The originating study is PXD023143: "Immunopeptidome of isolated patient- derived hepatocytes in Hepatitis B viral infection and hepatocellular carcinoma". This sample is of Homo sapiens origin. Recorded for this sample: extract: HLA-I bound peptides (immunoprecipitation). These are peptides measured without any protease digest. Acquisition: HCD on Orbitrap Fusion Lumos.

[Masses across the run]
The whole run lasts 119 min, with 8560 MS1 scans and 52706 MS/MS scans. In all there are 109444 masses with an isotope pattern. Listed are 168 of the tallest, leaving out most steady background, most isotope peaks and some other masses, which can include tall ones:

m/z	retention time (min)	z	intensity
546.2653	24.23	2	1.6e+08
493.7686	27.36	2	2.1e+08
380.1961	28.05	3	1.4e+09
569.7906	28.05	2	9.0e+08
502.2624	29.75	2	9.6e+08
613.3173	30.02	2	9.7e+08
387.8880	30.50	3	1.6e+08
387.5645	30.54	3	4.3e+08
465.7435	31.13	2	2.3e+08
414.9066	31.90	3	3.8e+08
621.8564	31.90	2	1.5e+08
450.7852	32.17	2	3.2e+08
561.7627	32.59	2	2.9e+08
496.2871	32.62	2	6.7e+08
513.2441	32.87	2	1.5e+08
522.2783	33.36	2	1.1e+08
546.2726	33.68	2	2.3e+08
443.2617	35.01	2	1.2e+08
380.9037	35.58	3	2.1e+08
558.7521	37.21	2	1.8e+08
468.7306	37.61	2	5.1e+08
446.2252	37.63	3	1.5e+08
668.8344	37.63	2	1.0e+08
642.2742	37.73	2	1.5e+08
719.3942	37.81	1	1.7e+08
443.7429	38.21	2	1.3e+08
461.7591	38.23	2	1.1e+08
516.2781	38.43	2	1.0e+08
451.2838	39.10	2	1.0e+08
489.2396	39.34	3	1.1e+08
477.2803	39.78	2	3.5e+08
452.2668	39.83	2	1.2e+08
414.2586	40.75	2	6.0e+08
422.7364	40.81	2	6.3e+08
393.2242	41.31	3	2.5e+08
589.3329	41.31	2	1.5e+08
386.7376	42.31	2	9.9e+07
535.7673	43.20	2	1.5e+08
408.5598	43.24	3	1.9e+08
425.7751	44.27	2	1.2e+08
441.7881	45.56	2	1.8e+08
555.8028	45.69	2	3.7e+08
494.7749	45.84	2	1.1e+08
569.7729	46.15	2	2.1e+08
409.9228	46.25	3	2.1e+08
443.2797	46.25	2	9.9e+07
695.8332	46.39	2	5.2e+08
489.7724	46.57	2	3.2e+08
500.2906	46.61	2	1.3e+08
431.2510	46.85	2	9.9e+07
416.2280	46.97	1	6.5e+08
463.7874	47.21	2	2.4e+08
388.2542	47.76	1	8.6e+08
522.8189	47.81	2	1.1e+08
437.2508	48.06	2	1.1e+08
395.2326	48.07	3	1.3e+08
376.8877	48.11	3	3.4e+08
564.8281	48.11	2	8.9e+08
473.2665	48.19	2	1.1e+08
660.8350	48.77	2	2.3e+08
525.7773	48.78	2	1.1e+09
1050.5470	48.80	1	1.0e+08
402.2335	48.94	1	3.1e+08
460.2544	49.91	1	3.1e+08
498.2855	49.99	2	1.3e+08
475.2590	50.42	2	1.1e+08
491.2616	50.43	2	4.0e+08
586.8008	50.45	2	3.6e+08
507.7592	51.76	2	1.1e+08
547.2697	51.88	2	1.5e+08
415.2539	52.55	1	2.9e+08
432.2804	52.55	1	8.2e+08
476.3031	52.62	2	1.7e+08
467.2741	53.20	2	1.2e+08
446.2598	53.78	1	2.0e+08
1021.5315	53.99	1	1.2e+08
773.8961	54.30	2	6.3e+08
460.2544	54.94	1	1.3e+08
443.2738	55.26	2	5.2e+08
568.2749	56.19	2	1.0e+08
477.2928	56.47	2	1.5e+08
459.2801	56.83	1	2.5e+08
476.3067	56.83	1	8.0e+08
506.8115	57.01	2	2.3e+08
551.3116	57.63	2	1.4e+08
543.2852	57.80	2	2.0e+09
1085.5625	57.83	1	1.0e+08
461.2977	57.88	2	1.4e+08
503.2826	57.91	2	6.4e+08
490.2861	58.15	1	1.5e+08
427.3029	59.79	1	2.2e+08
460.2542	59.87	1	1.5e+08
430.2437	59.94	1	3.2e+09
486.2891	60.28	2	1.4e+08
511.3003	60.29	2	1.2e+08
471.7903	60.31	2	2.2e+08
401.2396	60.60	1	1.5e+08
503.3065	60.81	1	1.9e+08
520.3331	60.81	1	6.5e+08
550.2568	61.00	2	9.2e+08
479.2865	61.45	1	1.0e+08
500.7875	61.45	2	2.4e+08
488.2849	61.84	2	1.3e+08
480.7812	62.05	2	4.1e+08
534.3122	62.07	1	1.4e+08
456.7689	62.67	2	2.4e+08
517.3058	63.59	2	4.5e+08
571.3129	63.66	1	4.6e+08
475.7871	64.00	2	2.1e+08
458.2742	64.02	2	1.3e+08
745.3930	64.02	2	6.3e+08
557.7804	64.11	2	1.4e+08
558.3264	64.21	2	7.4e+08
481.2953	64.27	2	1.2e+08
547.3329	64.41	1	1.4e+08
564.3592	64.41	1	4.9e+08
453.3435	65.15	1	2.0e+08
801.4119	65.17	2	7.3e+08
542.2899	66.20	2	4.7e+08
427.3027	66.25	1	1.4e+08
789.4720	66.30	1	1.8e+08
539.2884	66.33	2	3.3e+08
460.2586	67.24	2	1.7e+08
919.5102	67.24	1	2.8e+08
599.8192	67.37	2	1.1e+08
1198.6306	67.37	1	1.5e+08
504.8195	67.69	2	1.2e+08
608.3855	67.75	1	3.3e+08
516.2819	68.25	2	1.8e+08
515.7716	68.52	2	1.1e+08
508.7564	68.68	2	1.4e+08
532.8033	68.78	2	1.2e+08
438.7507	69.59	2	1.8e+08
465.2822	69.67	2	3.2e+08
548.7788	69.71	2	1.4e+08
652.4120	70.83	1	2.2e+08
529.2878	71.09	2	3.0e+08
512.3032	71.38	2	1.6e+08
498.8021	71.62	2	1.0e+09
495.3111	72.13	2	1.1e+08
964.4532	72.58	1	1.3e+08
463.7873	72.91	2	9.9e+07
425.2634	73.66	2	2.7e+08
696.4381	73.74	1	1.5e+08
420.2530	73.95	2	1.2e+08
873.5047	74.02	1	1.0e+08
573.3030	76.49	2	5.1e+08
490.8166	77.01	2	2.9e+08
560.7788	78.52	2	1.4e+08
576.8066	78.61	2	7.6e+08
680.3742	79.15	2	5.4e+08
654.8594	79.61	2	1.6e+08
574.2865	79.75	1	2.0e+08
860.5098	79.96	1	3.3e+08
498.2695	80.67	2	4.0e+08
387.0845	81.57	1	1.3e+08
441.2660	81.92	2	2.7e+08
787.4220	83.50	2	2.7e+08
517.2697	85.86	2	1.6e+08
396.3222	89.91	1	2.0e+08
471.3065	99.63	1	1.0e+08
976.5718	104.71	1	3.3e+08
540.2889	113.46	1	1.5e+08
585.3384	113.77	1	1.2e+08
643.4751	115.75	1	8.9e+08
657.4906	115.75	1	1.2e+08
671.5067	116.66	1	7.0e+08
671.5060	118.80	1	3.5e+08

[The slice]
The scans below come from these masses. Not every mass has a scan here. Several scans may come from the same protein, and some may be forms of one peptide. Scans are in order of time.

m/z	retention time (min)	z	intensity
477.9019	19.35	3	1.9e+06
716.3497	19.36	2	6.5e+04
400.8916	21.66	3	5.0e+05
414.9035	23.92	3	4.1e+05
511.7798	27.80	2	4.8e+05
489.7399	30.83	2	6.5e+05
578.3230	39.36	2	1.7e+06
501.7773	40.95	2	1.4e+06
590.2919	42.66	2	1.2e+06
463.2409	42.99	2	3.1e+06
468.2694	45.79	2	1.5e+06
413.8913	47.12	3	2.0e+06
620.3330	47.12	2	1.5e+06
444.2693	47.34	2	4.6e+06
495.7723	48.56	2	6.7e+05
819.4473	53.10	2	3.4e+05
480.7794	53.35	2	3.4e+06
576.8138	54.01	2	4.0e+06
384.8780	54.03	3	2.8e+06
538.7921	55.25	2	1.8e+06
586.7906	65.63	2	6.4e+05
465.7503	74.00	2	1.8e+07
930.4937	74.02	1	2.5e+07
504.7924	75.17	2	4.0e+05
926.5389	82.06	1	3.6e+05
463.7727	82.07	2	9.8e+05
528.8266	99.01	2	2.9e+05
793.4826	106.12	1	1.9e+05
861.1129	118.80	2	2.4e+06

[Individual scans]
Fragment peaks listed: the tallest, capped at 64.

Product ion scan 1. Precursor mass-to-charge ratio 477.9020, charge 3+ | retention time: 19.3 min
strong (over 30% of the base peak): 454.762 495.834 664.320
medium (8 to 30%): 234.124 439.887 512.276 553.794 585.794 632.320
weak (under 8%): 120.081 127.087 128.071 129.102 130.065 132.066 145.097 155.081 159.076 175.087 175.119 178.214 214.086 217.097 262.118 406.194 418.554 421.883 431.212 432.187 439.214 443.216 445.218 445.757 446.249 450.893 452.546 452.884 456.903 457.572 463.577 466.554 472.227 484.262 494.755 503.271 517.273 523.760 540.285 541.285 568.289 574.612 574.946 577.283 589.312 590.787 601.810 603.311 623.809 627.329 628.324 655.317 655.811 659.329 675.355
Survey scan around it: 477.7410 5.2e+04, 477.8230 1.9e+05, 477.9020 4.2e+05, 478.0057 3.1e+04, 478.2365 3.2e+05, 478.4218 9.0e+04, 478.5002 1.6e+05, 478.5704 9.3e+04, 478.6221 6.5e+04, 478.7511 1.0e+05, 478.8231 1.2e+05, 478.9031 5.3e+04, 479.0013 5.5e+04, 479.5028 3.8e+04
Peak identities: {"y1": 175.119, "y7++": 454.762, "y8++": 512.276, "y9++": 585.794, "y10++": 659.329, "y10+++": 439.887, "b2": 262.118, "y7-H2O++": 445.757, "y7-NH3++": 446.249, "y8-H2O++": 503.271, "y9-CH4SO++": 553.794, "y9-NH3++": 577.283, "y10-CH4SO++": 627.329, "a2": 234.124, "p-NH3+++": 472.227, "Imm-F": 120.081}
Peptide call: NFM(ox)DPSKRHQR
Certainty: 99%
Source protein: Tartrate-resistant acid phosphatase type 5 (ACP5, P13686)

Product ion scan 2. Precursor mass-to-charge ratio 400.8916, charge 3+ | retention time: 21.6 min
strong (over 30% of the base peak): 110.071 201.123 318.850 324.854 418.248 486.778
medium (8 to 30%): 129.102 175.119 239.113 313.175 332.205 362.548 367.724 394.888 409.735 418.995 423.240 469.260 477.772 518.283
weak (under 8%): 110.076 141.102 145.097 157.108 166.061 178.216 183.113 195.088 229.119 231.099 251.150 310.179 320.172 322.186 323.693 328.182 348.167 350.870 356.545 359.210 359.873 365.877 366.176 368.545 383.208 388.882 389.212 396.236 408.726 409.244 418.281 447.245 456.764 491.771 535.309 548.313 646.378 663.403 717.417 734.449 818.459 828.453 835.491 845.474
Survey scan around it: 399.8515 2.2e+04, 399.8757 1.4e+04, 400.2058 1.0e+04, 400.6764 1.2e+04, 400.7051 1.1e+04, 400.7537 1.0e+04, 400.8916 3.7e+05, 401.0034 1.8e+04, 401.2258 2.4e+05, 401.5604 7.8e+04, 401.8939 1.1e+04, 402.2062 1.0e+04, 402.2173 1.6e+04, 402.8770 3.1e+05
Peak identities: {"y1": 175.119, "y2": 322.186, "y4": 535.309, "y5": 663.403, "y5++": 332.205, "y6": 734.449, "y6++": 367.724, "y7": 835.491, "y7++": 418.248, "y8++": 486.778, "y8+++": 324.854, "y9+++": 362.548, "b2": 229.119, "b3": 366.176, "y1-H2O": 157.108, "y4-NH3": 518.283, "y5-NH3": 646.378, "y5-NH3++": 323.693, "y6-NH3": 717.417, "y6-NH3++": 359.210, "y7-NH3": 818.459, "y7-H2O++": 409.244, "y7-NH3++": 409.735, "y8-H2O++": 477.772, "b3-H2O": 348.167, "a2": 201.123, "p-H2O+++": 394.888, "int HT": 239.113, "int LH": 251.150, "Imm-H": 110.071}
Peptide call: DLHTAKGRFR
Certainty: 99%
Source protein: Beta-enolase (ENO3, P13929)

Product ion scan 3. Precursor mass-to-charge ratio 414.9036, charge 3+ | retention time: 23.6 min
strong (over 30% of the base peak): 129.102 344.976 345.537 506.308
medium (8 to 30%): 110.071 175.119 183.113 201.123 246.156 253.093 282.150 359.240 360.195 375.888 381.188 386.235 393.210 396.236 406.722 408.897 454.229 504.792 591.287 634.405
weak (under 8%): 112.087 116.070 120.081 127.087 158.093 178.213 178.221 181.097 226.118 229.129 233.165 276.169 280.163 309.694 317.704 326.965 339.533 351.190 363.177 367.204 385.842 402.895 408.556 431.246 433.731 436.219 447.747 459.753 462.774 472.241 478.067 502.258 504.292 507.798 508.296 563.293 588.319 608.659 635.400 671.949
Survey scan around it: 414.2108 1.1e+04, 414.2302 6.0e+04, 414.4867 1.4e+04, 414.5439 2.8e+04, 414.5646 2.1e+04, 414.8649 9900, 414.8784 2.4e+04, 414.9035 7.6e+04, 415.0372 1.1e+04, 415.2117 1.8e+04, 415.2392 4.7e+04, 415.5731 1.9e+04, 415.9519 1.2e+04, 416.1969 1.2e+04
Peak identities: {"y1": 175.119, "y2": 246.156, "y3": 359.240, "y4": 506.308, "y5": 634.405, "y5++": 317.704, "y6++": 386.235, "y8++": 507.798, "b4": 472.241, "y1-NH3": 158.093, "y2-NH3": 229.129, "b4-H2O": 454.229, "b5-H2O": 591.287, "b6-H2O++": 360.195, "b7-H2O++": 433.731, "a2": 201.123, "p-H2O+++": 408.897, "int DH": 253.093, "int KF": 276.169, "int KDH": 381.188, "Imm-H": 110.071, "Imm-R-NH3": 112.087, "Imm-F": 120.081, "y8++ iso1": 508.296}
Peptide call: EVKDHKFIAR
Certainty: 99%
Source protein: Protein kinase C alpha type (PRKCA, P17252)

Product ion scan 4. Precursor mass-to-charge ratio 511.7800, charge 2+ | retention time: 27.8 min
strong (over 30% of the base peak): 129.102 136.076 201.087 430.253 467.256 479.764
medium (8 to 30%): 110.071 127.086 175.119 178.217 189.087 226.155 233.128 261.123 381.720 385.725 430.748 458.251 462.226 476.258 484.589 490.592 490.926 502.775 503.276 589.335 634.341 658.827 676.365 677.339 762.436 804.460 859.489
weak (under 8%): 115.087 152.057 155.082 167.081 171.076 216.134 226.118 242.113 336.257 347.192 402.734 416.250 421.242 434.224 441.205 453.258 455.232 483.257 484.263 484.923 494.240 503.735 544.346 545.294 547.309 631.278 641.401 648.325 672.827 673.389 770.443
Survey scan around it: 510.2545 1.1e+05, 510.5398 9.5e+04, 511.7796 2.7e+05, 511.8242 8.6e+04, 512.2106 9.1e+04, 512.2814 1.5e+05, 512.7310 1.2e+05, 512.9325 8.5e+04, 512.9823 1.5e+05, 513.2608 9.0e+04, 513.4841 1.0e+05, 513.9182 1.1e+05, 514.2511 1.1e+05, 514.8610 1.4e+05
Peak identities: {"y3": 347.192, "y4": 434.224, "y5": 547.309, "y6": 634.341, "y7": 762.436, "y7++": 381.720, "y8": 859.489, "y8++": 430.253, "b2": 261.123, "b5": 589.335, "b6": 676.365, "b7": 804.460, "b7++": 402.734, "b8++": 467.256, "y2-H2O": 201.087, "y8-H2O++": 421.242, "b8-H2O++": 458.251, "a2": 233.128, "p-H2O++": 502.775, "int KS": 216.134, "int PK": 226.155, "int KSLS": 416.250, "int PKSLSK": 641.401, "Imm-Y": 136.076, "p-H2O++ iso1": 503.276}
Peptide call: YPKSLSKEA
Certainty: 99%
Source protein: Protein kinase C alpha type (PRKCA, P17252)

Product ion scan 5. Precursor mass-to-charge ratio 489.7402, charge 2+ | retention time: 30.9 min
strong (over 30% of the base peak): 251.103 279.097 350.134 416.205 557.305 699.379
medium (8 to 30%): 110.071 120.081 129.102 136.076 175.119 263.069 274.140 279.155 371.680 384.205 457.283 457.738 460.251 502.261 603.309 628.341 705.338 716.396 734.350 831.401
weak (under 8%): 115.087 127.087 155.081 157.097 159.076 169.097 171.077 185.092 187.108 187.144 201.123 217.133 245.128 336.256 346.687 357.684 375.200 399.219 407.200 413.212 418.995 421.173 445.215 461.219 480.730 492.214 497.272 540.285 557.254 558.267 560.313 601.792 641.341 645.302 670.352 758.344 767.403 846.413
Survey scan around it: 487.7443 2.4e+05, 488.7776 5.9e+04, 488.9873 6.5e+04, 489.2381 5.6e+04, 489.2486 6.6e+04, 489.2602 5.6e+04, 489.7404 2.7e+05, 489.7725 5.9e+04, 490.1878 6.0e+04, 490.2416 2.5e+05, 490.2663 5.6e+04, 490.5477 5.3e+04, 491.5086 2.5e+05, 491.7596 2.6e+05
Peak identities: {"y3": 274.140, "y4": 421.173, "y5": 492.214, "y7": 734.350, "y8": 831.401, "y8++": 416.205, "b2": 245.128, "b6": 705.338, "b8++": 445.215, "y2-H2O": 159.076, "y7-CH4SO": 670.352, "y8-CH4SO": 767.403, "y8-CH4SO++": 384.205, "y8-H2O++": 407.200, "b6-CH4SO": 641.341, "a2": 217.133, "p-CH4SO++": 457.738, "p-H2O++": 480.730, "int NKAM(ox)": 461.219, "int PNKAM(ox)": 558.267, "Imm-F": 120.081}
Peptide call: FPNKAM(ox)PSA
Certainty: 99%
Source protein: Phospholipid-transporting ATPase ABCA1 (ABCA1, O95477) (or a close relative)

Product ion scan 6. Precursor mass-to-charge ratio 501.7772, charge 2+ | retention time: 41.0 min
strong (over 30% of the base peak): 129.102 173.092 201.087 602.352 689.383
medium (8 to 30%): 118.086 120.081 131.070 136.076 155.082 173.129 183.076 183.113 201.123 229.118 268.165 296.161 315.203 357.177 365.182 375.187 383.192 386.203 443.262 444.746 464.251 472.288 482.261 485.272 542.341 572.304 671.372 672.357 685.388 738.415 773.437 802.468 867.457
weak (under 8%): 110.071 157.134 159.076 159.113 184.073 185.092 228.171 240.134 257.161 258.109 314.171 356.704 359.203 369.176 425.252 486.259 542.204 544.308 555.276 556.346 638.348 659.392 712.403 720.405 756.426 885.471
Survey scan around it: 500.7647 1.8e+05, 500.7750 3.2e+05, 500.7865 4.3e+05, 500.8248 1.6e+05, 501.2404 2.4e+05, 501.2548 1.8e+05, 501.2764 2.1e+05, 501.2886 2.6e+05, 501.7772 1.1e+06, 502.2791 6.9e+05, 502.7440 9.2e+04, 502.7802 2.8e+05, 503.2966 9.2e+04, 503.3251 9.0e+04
Peak identities: {"y1": 118.086, "y3": 375.187, "y5": 602.352, "y6": 689.383, "y7": 802.468, "b2": 201.087, "b3": 314.171, "b7": 756.426, "b8": 885.471, "y2-H2O": 229.118, "y3-H2O": 357.177, "y4-H2O": 485.272, "y4-NH3": 486.259, "y6-H2O": 671.372, "y6-NH3": 672.357, "b2-H2O": 183.076, "b3-H2O": 296.161, "b4-H2O": 383.192, "b5-H2O": 482.261, "b7-H2O": 738.415, "b8-H2O": 867.457, "a2": 173.092, "int IS-CO": 173.129, "int IS-H2O": 183.113, "int IS": 201.123, "int VK": 228.171, "int KQ": 257.161, "int QE": 258.109, "int SVK": 315.203, "int KQE": 386.203, "int SVKQ": 443.262}
Peptide call: EAISVKQEV
Certainty: 99%
Source protein: NAD-dependent protein deacetylase sirtuin-1 (SIRT1, Q96EB6)

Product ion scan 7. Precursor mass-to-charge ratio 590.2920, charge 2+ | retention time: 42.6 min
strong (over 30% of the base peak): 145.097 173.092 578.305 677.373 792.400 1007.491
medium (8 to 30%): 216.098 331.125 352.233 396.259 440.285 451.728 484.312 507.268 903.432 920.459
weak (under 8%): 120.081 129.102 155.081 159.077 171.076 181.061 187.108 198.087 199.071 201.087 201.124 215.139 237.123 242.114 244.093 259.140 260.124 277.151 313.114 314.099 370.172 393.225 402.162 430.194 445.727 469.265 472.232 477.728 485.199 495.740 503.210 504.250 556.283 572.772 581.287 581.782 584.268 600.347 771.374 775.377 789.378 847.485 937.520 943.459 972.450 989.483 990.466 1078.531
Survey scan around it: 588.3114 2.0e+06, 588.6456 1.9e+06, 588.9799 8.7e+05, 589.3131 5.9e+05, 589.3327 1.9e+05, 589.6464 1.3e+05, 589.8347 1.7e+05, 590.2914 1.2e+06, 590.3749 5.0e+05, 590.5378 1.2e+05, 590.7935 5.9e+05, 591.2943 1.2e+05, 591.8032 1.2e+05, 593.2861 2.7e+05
Peak identities: {"y2": 237.123, "y3": 393.225, "y4": 507.268, "y5": 578.305, "y6": 677.373, "y7": 792.400, "y8": 920.459, "y9": 1007.491, "y9++": 504.250, "y10": 1078.531, "b2": 173.092, "b3": 260.124, "b5": 503.210, "b9": 943.459, "b9++": 472.232, "y7-NH3": 775.377, "y8-NH3": 903.432, "y8-H2O++": 451.728, "y9-H2O": 989.483, "y9-NH3": 990.466, "y9-NH3++": 495.740, "b2-H2O": 155.081, "b3-H2O": 242.114, "b4-H2O": 370.172, "b5-H2O": 485.199, "b6-H2O": 584.268, "a2": 145.097, "p-H2O++": 581.287, "p-NH3++": 581.782, "int AS": 159.077, "int SQ-H2O": 198.087, "int SQ": 216.098, "int QD": 244.093, "int SQD-H2O": 313.114, "int SQD": 331.125, "int ASQD": 402.162, "int SQDV": 430.194, "Imm-F": 120.081}
Peptide call: TASQDVANRFA
Certainty: 99%
Source protein: Protein kinase C alpha type (PRKCA, P17252)

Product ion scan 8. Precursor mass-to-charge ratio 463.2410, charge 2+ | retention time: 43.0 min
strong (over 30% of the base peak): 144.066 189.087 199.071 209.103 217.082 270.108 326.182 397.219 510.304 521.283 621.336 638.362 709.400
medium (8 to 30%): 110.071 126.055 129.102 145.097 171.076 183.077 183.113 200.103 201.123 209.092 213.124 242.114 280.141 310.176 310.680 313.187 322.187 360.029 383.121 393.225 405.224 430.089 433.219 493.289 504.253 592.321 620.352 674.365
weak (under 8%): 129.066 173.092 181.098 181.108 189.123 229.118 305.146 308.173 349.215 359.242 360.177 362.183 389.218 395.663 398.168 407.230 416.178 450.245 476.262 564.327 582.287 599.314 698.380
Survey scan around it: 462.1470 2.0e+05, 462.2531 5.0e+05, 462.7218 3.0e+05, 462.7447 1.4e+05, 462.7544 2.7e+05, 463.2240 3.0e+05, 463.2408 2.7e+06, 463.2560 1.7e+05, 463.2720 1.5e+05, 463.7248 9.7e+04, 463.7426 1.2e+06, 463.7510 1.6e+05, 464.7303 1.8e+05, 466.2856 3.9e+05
Peak identities: {"y2": 189.123, "y3": 326.182, "y4": 397.219, "y5": 510.304, "y6": 638.362, "y7": 709.400, "b2": 217.082, "b4": 416.178, "y3-H2O": 308.173, "y6-NH3": 621.336, "b2-H2O": 199.071, "b3-H2O": 270.108, "b4-H2O": 398.168, "b6-H2O": 582.287, "b7-H2O++": 360.177, "a2": 189.087, "int TA-CO": 145.097, "int TA": 173.092, "int AH-CO": 181.108, "int AQ": 200.103, "int AH": 209.103, "int AHA": 280.141, "int AQL": 313.187, "int LAH": 322.187, "int LAHA": 393.225, "int QLAH": 450.245, "Imm-H": 110.071}
Peptide call: DTAQLAHAV
Certainty: 99%
Source protein: Syntaxin-binding protein 2 (STXBP2, Q15833)

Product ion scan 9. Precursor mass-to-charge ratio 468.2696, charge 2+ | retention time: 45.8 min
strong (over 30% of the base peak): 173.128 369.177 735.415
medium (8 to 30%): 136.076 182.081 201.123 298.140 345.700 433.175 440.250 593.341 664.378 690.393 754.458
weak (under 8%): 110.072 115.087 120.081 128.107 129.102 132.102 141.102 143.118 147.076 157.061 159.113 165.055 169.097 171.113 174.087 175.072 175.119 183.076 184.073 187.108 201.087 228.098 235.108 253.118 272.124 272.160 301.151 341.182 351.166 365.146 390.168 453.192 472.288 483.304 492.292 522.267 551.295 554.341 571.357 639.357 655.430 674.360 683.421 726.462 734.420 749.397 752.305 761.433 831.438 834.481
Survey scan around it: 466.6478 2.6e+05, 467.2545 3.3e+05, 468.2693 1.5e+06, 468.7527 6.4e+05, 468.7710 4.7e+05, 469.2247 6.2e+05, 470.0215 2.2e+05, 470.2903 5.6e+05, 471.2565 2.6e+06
Peak identities: {"y1": 182.081, "y2": 253.118, "y5": 551.295, "y6": 664.378, "y7": 735.415, "y8": 834.481, "b2": 201.123, "b3": 272.160, "b7": 683.421, "b8": 754.458, "y2-H2O": 235.108, "a2": 173.128, "a7": 655.430, "a8": 726.462, "int VA-CO": 143.118, "int VA": 171.113, "Imm-Y": 136.076}
Peptide call: TVALRAAAY
Certainty: 99%
Source protein: Hormone-sensitive lipase (LIPE, Q05469)
Looks chimeric with: SSAPTARVF (2+, m/z 468.25): b2 175.072, y4 492.292, y5 593.341, y6 690.393, y7 761.433

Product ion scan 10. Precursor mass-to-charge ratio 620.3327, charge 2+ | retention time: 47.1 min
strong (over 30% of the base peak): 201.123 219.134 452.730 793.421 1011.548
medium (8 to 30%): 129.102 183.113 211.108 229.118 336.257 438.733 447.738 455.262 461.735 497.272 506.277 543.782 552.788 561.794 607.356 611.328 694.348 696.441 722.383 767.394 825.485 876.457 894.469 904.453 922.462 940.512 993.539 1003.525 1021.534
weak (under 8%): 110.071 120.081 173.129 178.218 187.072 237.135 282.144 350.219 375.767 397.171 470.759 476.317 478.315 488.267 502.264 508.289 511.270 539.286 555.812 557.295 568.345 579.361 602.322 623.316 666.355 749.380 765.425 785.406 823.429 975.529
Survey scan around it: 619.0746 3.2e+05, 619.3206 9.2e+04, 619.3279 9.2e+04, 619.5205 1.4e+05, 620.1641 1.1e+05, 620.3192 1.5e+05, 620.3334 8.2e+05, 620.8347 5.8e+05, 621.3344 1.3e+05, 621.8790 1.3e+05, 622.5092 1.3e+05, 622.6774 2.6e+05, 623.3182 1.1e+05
Peak identities: {"y2": 219.134, "y4": 455.262, "y5": 568.345, "y6": 696.441, "y7": 825.485, "y8": 940.512, "y8++": 470.759, "y9": 1011.548, "y9++": 506.277, "y10++": 555.812, "b2": 229.118, "b7": 785.406, "b8": 922.462, "b8++": 461.735, "b9": 1021.534, "b9++": 511.270, "b10++": 561.794, "y9-H2O": 993.539, "y9-H2O++": 497.272, "b2-H2O": 211.108, "b3-H2O": 282.144, "b4-H2O": 397.171, "b7-H2O": 767.394, "b8-H2O": 904.453, "b8-H2O++": 452.730, "b9-H2O": 1003.525, "b9-H2O++": 502.264, "b10-H2O++": 552.788, "a2": 201.123, "a8": 894.469, "p-H2O++": 611.328, "int AD": 187.072, "int HV": 237.135, "int LHV": 350.219, "int KLHV": 478.315, "int EKLH": 508.289, "Imm-H": 110.071}
Peptide call: EVADEKLHVTV
Certainty: 99%
Source protein: Protein kinase C alpha type (PRKCA, P17252)

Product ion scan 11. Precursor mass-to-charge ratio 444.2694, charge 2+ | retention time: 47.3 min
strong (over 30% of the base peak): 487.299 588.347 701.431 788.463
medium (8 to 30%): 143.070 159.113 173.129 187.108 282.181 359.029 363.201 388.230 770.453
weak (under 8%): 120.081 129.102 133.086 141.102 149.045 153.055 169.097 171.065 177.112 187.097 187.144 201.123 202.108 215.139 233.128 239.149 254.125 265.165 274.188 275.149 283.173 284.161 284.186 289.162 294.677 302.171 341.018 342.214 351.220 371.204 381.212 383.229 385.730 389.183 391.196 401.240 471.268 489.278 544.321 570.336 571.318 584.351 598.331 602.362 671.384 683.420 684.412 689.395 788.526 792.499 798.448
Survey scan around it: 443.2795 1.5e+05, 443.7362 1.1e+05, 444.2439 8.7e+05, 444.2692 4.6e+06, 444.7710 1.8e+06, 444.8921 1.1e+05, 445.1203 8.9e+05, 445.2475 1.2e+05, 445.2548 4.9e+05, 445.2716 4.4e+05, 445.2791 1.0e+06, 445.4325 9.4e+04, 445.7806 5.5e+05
Peak identities: {"y2": 274.188, "y3": 388.230, "y4": 487.299, "y5": 588.347, "y5++": 294.677, "y6": 701.431, "y6++": 351.220, "y7": 788.463, "b2": 187.108, "b4": 401.240, "b7": 770.453, "b7++": 385.730, "y3-NH3": 371.204, "y5-H2O": 570.336, "y5-NH3": 571.318, "y6-H2O": 683.420, "y6-H2O++": 342.214, "b2-H2O": 169.097, "b3-H2O": 282.181, "b4-H2O": 383.229, "a2": 159.113, "int SL-CO": 173.129, "int LT-CO": 187.144, "int SL": 201.123, "int LT": 215.139, "int SLT-H2O": 284.161, "int SLT": 302.171, "int TVNR": 471.268}
Peptide call: VSLTVNRV
Certainty: 99%
Source protein: Immunoglobulin superfamily member 6 (IGSF6, O95976)

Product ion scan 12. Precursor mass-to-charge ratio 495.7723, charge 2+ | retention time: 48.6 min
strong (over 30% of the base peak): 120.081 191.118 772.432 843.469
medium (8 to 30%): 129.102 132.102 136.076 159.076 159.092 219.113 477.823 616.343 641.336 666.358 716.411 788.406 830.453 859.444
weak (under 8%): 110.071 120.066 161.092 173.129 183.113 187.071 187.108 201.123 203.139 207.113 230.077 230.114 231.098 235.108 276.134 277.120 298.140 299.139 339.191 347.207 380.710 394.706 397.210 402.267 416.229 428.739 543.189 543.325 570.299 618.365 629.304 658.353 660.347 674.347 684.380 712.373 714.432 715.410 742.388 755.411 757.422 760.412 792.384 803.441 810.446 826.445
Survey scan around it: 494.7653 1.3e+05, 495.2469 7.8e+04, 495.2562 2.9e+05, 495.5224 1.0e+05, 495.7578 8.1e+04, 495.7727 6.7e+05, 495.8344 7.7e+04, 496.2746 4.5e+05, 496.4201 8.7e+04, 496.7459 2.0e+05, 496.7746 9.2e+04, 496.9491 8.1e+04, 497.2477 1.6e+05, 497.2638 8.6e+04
Peak identities: {"y1": 132.102, "y2": 203.139, "y5": 616.343, "y6": 715.410, "y7": 772.432, "y8": 843.469, "b2": 219.113, "b3": 276.134, "b6": 660.347, "b7": 788.406, "b7++": 394.706, "b8": 859.444, "y7-NH3": 755.411, "y8-NH3": 826.445, "a2": 191.118, "a7": 760.412, "Imm-F": 120.081}
Peptide call: FAGVREQAL
Certainty: 99%
Source protein: Hormone-sensitive lipase (LIPE, Q05469)

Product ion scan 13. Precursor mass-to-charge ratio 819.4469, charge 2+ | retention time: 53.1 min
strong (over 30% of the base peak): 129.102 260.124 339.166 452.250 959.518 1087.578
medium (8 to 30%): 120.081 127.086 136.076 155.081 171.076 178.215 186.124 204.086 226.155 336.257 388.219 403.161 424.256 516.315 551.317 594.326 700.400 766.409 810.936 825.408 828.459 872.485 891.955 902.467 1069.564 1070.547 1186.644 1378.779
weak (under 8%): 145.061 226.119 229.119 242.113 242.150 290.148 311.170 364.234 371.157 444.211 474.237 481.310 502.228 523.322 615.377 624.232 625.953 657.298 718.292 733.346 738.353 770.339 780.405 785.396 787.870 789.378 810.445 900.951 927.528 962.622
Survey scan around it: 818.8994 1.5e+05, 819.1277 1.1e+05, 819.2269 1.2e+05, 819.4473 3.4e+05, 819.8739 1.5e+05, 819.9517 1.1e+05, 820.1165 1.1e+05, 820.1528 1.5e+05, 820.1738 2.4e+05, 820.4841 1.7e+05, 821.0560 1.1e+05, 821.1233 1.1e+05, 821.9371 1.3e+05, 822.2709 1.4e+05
Peak identities: {"y3": 260.124, "y4": 388.219, "y5": 516.315, "y6": 615.377, "y9": 872.485, "y10": 959.518, "y11": 1087.578, "y12": 1186.644, "b3": 339.166, "b4": 452.250, "b5": 551.317, "b7": 766.409, "b13": 1378.779, "y2-H2O": 145.061, "y3-H2O": 242.113, "y11-H2O": 1069.564, "y11-NH3": 1070.547, "a3": 311.170, "a4": 424.256, "a5": 523.322, "p-H2O++": 810.445, "p-NH3++": 810.936, "int PG-CO": 127.086, "int PG": 155.081, "int KP": 226.155, "int EV": 229.119, "int QL": 242.150}
Peptide call: (pyro)-QVQLVQSGAEVKKPGS
Certainty: 99%
Source protein: Immunoglobulin heavy variable 1-69D (IGHV1-69D, A0A0B4J2H0) (or a close relative)

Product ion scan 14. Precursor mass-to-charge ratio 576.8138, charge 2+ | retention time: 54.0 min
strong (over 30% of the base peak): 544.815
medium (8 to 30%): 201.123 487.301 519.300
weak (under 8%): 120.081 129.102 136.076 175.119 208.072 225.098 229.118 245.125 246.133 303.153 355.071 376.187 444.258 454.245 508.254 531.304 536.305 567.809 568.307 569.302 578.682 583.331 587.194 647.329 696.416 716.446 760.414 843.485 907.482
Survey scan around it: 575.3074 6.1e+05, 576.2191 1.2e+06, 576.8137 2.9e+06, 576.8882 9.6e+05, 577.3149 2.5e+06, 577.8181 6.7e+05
Peak identities: {"y1": 175.119, "y4": 508.254, "y8++": 519.300, "b2": 229.118, "b3": 376.187, "y2-NH3": 245.125, "y4-CH4SO": 444.258, "y5-NH3": 647.329, "y6-NH3": 760.414, "y7-NH3": 907.482, "y7-NH3++": 454.245, "y8-CH4SO++": 487.301, "a2": 201.123, "p-CH4SO++": 544.815, "p-H2O++": 567.809, "Imm-F": 120.081, "p-H2O++ iso1": 568.307}
Peptide call: DIFLRVM(ox)SR
Certainty: 99%
Source protein: Phospholipid-transporting ATPase ABCA1 (ABCA1, O95477)

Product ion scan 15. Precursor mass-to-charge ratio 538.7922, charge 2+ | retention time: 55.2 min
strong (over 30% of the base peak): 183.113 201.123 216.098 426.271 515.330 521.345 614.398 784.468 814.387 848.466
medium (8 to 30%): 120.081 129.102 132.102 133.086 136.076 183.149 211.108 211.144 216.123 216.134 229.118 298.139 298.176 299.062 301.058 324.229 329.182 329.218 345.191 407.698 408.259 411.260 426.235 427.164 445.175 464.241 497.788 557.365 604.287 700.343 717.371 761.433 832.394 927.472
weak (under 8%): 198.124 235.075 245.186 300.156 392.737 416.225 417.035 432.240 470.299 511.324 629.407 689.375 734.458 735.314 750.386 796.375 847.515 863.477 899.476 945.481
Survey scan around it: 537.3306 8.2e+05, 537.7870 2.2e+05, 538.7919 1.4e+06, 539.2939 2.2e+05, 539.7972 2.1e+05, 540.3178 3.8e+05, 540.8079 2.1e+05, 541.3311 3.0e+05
Peak identities: {"y1": 132.102, "y2": 245.186, "y4": 515.330, "y5": 614.398, "y6": 761.433, "y7": 848.466, "b2": 229.118, "b7": 832.394, "b8": 945.481, "y7-CH4SO": 784.468, "y7-NH3++": 416.225, "b2-H2O": 211.108, "b3-H2O": 298.139, "b4-H2O": 445.175, "b6-H2O": 700.343, "b7-H2O": 814.387, "b7-H2O++": 407.698, "b8-H2O": 927.472, "b8-H2O++": 464.241, "a2": 201.123, "int SM(ox)": 235.075}
Peptide call: EVSM(ox)VRNLI
Certainty: 99%
Source protein: Protein cereblon (CRBN, Q96SW2)

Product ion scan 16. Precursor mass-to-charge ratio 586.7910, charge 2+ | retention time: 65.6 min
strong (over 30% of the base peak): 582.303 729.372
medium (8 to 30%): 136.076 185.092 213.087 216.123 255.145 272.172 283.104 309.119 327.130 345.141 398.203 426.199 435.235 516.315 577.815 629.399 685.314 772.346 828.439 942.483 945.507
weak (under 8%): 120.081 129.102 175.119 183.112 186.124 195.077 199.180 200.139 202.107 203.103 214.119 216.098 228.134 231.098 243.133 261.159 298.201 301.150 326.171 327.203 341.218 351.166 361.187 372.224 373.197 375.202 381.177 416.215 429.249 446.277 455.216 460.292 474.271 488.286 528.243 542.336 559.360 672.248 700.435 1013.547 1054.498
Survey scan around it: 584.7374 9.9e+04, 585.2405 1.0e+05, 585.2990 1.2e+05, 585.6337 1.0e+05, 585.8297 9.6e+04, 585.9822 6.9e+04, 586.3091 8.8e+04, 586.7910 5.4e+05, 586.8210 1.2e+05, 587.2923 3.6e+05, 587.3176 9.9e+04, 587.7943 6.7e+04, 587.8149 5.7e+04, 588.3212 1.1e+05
Peak identities: {"y1": 175.119, "y2": 272.172, "y3": 435.235, "y4": 582.303, "y5": 729.372, "y6": 828.439, "y7": 942.483, "b2": 231.098, "b3": 345.141, "y2-NH3": 255.145, "b2-H2O": 213.087, "b3-H2O": 327.130, "b4-H2O": 426.199, "a2": 203.103, "int NV-CO": 186.124, "int NV": 214.119, "int TN": 216.098, "int NVF": 361.187, "Imm-F": 120.081, "Imm-Y": 136.076}
Peptide call: ETNVFFYPR
Certainty: 99%
Source protein: Protein transport protein Sec24C (SEC24C, P53992)

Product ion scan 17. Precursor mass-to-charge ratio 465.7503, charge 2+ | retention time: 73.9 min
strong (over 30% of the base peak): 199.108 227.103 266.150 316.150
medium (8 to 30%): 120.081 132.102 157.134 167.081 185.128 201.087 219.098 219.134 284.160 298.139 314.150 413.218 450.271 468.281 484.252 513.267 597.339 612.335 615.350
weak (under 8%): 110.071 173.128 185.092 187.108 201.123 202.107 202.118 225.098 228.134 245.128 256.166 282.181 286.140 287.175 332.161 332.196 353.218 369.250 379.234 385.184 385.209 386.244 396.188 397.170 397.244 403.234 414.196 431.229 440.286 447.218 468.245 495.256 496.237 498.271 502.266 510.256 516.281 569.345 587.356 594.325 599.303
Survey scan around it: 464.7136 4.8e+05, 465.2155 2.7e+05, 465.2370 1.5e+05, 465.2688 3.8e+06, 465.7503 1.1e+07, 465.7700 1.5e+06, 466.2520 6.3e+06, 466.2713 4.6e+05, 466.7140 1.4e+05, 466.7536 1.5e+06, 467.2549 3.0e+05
Peak identities: {"y2": 219.098, "y3": 316.150, "y6": 599.303, "b2": 185.128, "b3": 332.196, "b5": 516.281, "b6": 615.350, "y2-H2O": 201.087, "y3-H2O": 298.139, "b5-H2O": 498.271, "b6-H2O": 597.339, "a2": 157.134, "a6": 587.356, "int PSV-H2O": 266.150, "int PSV": 284.160, "int FPS-H2O": 314.150, "int FPS": 332.161, "int FPSV": 431.229, "int PSVPE": 510.256, "Imm-F": 120.081}
Peptide call: IAFPSVPEA
Certainty: 99%
Source protein: Immunoglobulin superfamily member 6 (IGSF6, O95976)

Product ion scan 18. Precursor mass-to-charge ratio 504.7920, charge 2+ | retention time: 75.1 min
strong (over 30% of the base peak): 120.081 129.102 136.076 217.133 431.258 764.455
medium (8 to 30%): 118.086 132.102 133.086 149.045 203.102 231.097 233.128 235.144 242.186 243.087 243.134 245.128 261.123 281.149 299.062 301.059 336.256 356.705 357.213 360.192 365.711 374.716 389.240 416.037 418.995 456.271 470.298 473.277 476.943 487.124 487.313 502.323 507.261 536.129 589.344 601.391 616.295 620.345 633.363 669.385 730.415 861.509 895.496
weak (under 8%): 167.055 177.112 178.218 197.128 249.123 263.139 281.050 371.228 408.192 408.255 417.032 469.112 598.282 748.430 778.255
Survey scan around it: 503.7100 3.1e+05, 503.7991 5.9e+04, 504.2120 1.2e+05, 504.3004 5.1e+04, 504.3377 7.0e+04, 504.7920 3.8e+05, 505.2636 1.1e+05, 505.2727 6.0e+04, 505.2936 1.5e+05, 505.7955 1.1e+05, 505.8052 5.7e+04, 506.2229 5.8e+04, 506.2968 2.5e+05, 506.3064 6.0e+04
Peak identities: {"y1": 132.102, "y3": 389.240, "y4": 502.323, "y5": 601.391, "y6": 764.455, "y7": 861.509, "y7++": 431.258, "b2": 245.128, "b3": 408.192, "b4": 507.261, "b5": 620.345, "y2-H2O": 243.134, "y3-H2O": 371.228, "a2": 217.133, "int PY-CO": 233.128, "int YV-CO": 235.144, "int LK": 242.186, "int PY": 261.123, "int YV": 263.139, "int PYV": 360.192, "int VLKE": 470.298, "int PYVL": 473.277, "int PYVLKE": 730.415, "Imm-F": 120.081, "Imm-Y": 136.076}
Peptide call: FPYVLKEI
Certainty: 99%
Source protein: Testis-expressed protein 10 (TEX10, Q9NXF1)

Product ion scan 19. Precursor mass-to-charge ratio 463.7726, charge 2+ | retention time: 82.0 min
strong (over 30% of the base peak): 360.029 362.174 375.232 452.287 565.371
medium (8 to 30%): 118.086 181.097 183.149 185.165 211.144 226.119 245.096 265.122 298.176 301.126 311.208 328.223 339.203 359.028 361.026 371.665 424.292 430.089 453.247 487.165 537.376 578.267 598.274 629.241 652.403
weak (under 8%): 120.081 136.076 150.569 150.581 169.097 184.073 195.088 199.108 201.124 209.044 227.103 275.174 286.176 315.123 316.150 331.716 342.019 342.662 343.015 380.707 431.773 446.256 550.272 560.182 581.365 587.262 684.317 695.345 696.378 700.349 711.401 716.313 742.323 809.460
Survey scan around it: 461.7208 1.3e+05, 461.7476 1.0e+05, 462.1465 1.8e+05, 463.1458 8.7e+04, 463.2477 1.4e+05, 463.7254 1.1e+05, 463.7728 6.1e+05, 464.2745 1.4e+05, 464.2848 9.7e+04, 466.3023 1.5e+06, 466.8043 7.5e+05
Peak identities: {"y1": 118.086, "y2": 265.122, "y3": 362.174, "b2": 211.144, "b4": 339.203, "b5": 452.287, "b6": 565.371, "b8": 809.460, "y2-CH4SO": 201.124, "y3-CH4SO": 298.176, "y6-CH4SO": 581.365, "y7-CH4SO": 652.403, "a2": 183.149, "a4": 311.208, "a5": 424.292, "a6": 537.376, "p-CH4SO++": 431.773, "int PAG": 226.119}
Peptide call: LPAGILPM(ox)V
Certainty: 99%
Source protein: Double-stranded RNA-binding protein Staufen homolog 1 (STAU1, O95793)

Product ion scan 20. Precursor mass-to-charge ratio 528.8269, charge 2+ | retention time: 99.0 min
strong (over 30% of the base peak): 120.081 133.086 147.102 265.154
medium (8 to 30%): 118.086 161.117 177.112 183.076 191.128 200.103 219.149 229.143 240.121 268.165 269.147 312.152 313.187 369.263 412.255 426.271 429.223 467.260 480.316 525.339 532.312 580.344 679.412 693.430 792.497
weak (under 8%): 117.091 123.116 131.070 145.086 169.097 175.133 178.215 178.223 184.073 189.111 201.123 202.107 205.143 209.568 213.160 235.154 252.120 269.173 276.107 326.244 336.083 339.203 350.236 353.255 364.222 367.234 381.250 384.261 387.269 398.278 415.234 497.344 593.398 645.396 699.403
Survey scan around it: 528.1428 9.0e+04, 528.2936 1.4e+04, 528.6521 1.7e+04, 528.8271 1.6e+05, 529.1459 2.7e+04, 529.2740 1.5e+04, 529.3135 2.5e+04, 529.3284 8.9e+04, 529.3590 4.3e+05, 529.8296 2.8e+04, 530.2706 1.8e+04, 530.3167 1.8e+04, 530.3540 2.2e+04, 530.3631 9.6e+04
Peak identities: {"y1": 118.086, "y2": 265.154, "y3": 364.222, "y5": 532.312, "y6": 645.396, "b2": 200.103, "b3": 313.187, "b4": 412.255, "b5": 525.339, "b7": 693.430, "b8": 792.497, "b2-NH3": 183.076, "a4": 384.261, "a5": 497.344, "int PAV": 268.165, "int IVL": 326.244, "int VLPA": 381.250, "int PAVF": 415.234, "Imm-F": 120.081}
Peptide call: AQIVLPAVFV
Certainty: 99%
Source protein: Phospholipid-transporting ATPase ABCA1 (ABCA1, O95477)

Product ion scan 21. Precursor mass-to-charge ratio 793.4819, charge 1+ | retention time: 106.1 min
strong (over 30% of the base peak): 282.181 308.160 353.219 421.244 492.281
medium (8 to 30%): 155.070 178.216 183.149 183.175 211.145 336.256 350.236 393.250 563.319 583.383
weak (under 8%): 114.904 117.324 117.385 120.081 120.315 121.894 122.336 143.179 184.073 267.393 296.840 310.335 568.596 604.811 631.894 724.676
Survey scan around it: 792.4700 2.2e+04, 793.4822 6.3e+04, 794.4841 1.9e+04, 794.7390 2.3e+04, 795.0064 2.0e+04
Peak identities: {"y6": 583.383, "b3": 308.160, "b4": 421.244, "b5": 492.281, "b6": 563.319, "a4": 393.250, "int PL-CO": 183.149, "int PL": 211.145, "int PLA": 282.181, "int PLAA": 353.219}
Peptide call: (pyro)-QVPLAAVI
Certainty: 95%
Source protein: Protein transport protein Sec24C (SEC24C, P53992)

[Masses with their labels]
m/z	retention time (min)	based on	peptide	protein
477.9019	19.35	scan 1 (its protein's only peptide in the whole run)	NFM(ox)DPSKRHQR	ACP5 (rests on one peptide)
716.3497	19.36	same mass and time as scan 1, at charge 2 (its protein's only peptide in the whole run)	NFM(ox)DPSKRHQR	ACP5 (rests on one peptide)
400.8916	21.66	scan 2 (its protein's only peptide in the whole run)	DLHTAKGRFR	ENO3 (rests on one peptide)
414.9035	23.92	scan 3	EVKDHKFIAR	PRKCA
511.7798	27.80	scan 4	YPKSLSKEA	PRKCA
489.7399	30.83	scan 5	FPNKAM(ox)PSA	ABCA1 (or a close relative)
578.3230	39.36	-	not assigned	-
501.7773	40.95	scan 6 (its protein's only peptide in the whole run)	EAISVKQEV	SIRT1 (rests on one peptide)
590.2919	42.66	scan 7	TASQDVANRFA	PRKCA
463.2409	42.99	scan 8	DTAQLAHAV	STXBP2
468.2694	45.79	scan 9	TVALRAAAY	LIPE
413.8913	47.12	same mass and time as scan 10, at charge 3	EVADEKLHVTV	PRKCA
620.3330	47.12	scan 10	EVADEKLHVTV	PRKCA
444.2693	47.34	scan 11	VSLTVNRV	IGSF6
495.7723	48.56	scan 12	FAGVREQAL	LIPE
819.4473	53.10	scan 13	(pyro)-QVQLVQSGAEVKKPGS	IGHV1-69D (or a close relative)
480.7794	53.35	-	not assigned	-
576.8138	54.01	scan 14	DIFLRVM(ox)SR	ABCA1
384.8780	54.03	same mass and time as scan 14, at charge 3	DIFLRVM(ox)SR	ABCA1
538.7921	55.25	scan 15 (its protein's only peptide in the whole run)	EVSM(ox)VRNLI	CRBN (rests on one peptide)
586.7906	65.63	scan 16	ETNVFFYPR	SEC24C
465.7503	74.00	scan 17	IAFPSVPEA	IGSF6
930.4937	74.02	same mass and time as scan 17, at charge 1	IAFPSVPEA	IGSF6
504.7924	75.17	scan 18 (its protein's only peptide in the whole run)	FPYVLKEI	TEX10 (rests on one peptide)
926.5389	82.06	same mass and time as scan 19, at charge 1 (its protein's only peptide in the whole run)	LPAGILPM(ox)V	STAU1 (rests on one peptide)
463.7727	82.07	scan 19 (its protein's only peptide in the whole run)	LPAGILPM(ox)V	STAU1 (rests on one peptide)
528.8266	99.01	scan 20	AQIVLPAVFV	ABCA1
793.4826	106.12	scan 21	(pyro)-QVPLAAVI	SEC24C
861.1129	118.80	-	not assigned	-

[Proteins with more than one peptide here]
- Scans 3, 4, 7 and 10: 4 peptides of Protein kinase C alpha type (PRKCA, P17252). These scans cover residues 11-21, 33-42, 167-177 and 557-565 of its 672 residues.
- Scans 5, 14 and 20: 3 peptides of Phospholipid-transporting ATPase ABCA1 (ABCA1, O95477). These scans cover residues 56-64, 630-638 and 1349-1358 of its 2261 residues. 1 of the peptides could also come from a close relative.
- Scans 9 and 12: 2 peptides of Hormone-sensitive lipase (LIPE, Q05469). These scans cover residues 338-346 and 733-741 of its 1076 residues.
- Scans 11 and 17: 2 peptides of Immunoglobulin superfamily member 6 (IGSF6, O95976). These scans cover residues 101-108 and 120-128 of its 241 residues.
- Scans 16 and 21: 2 peptides of Protein transport protein Sec24C (SEC24C, P53992). These scans cover residues 392-399 and 942-950 of its 1094 residues.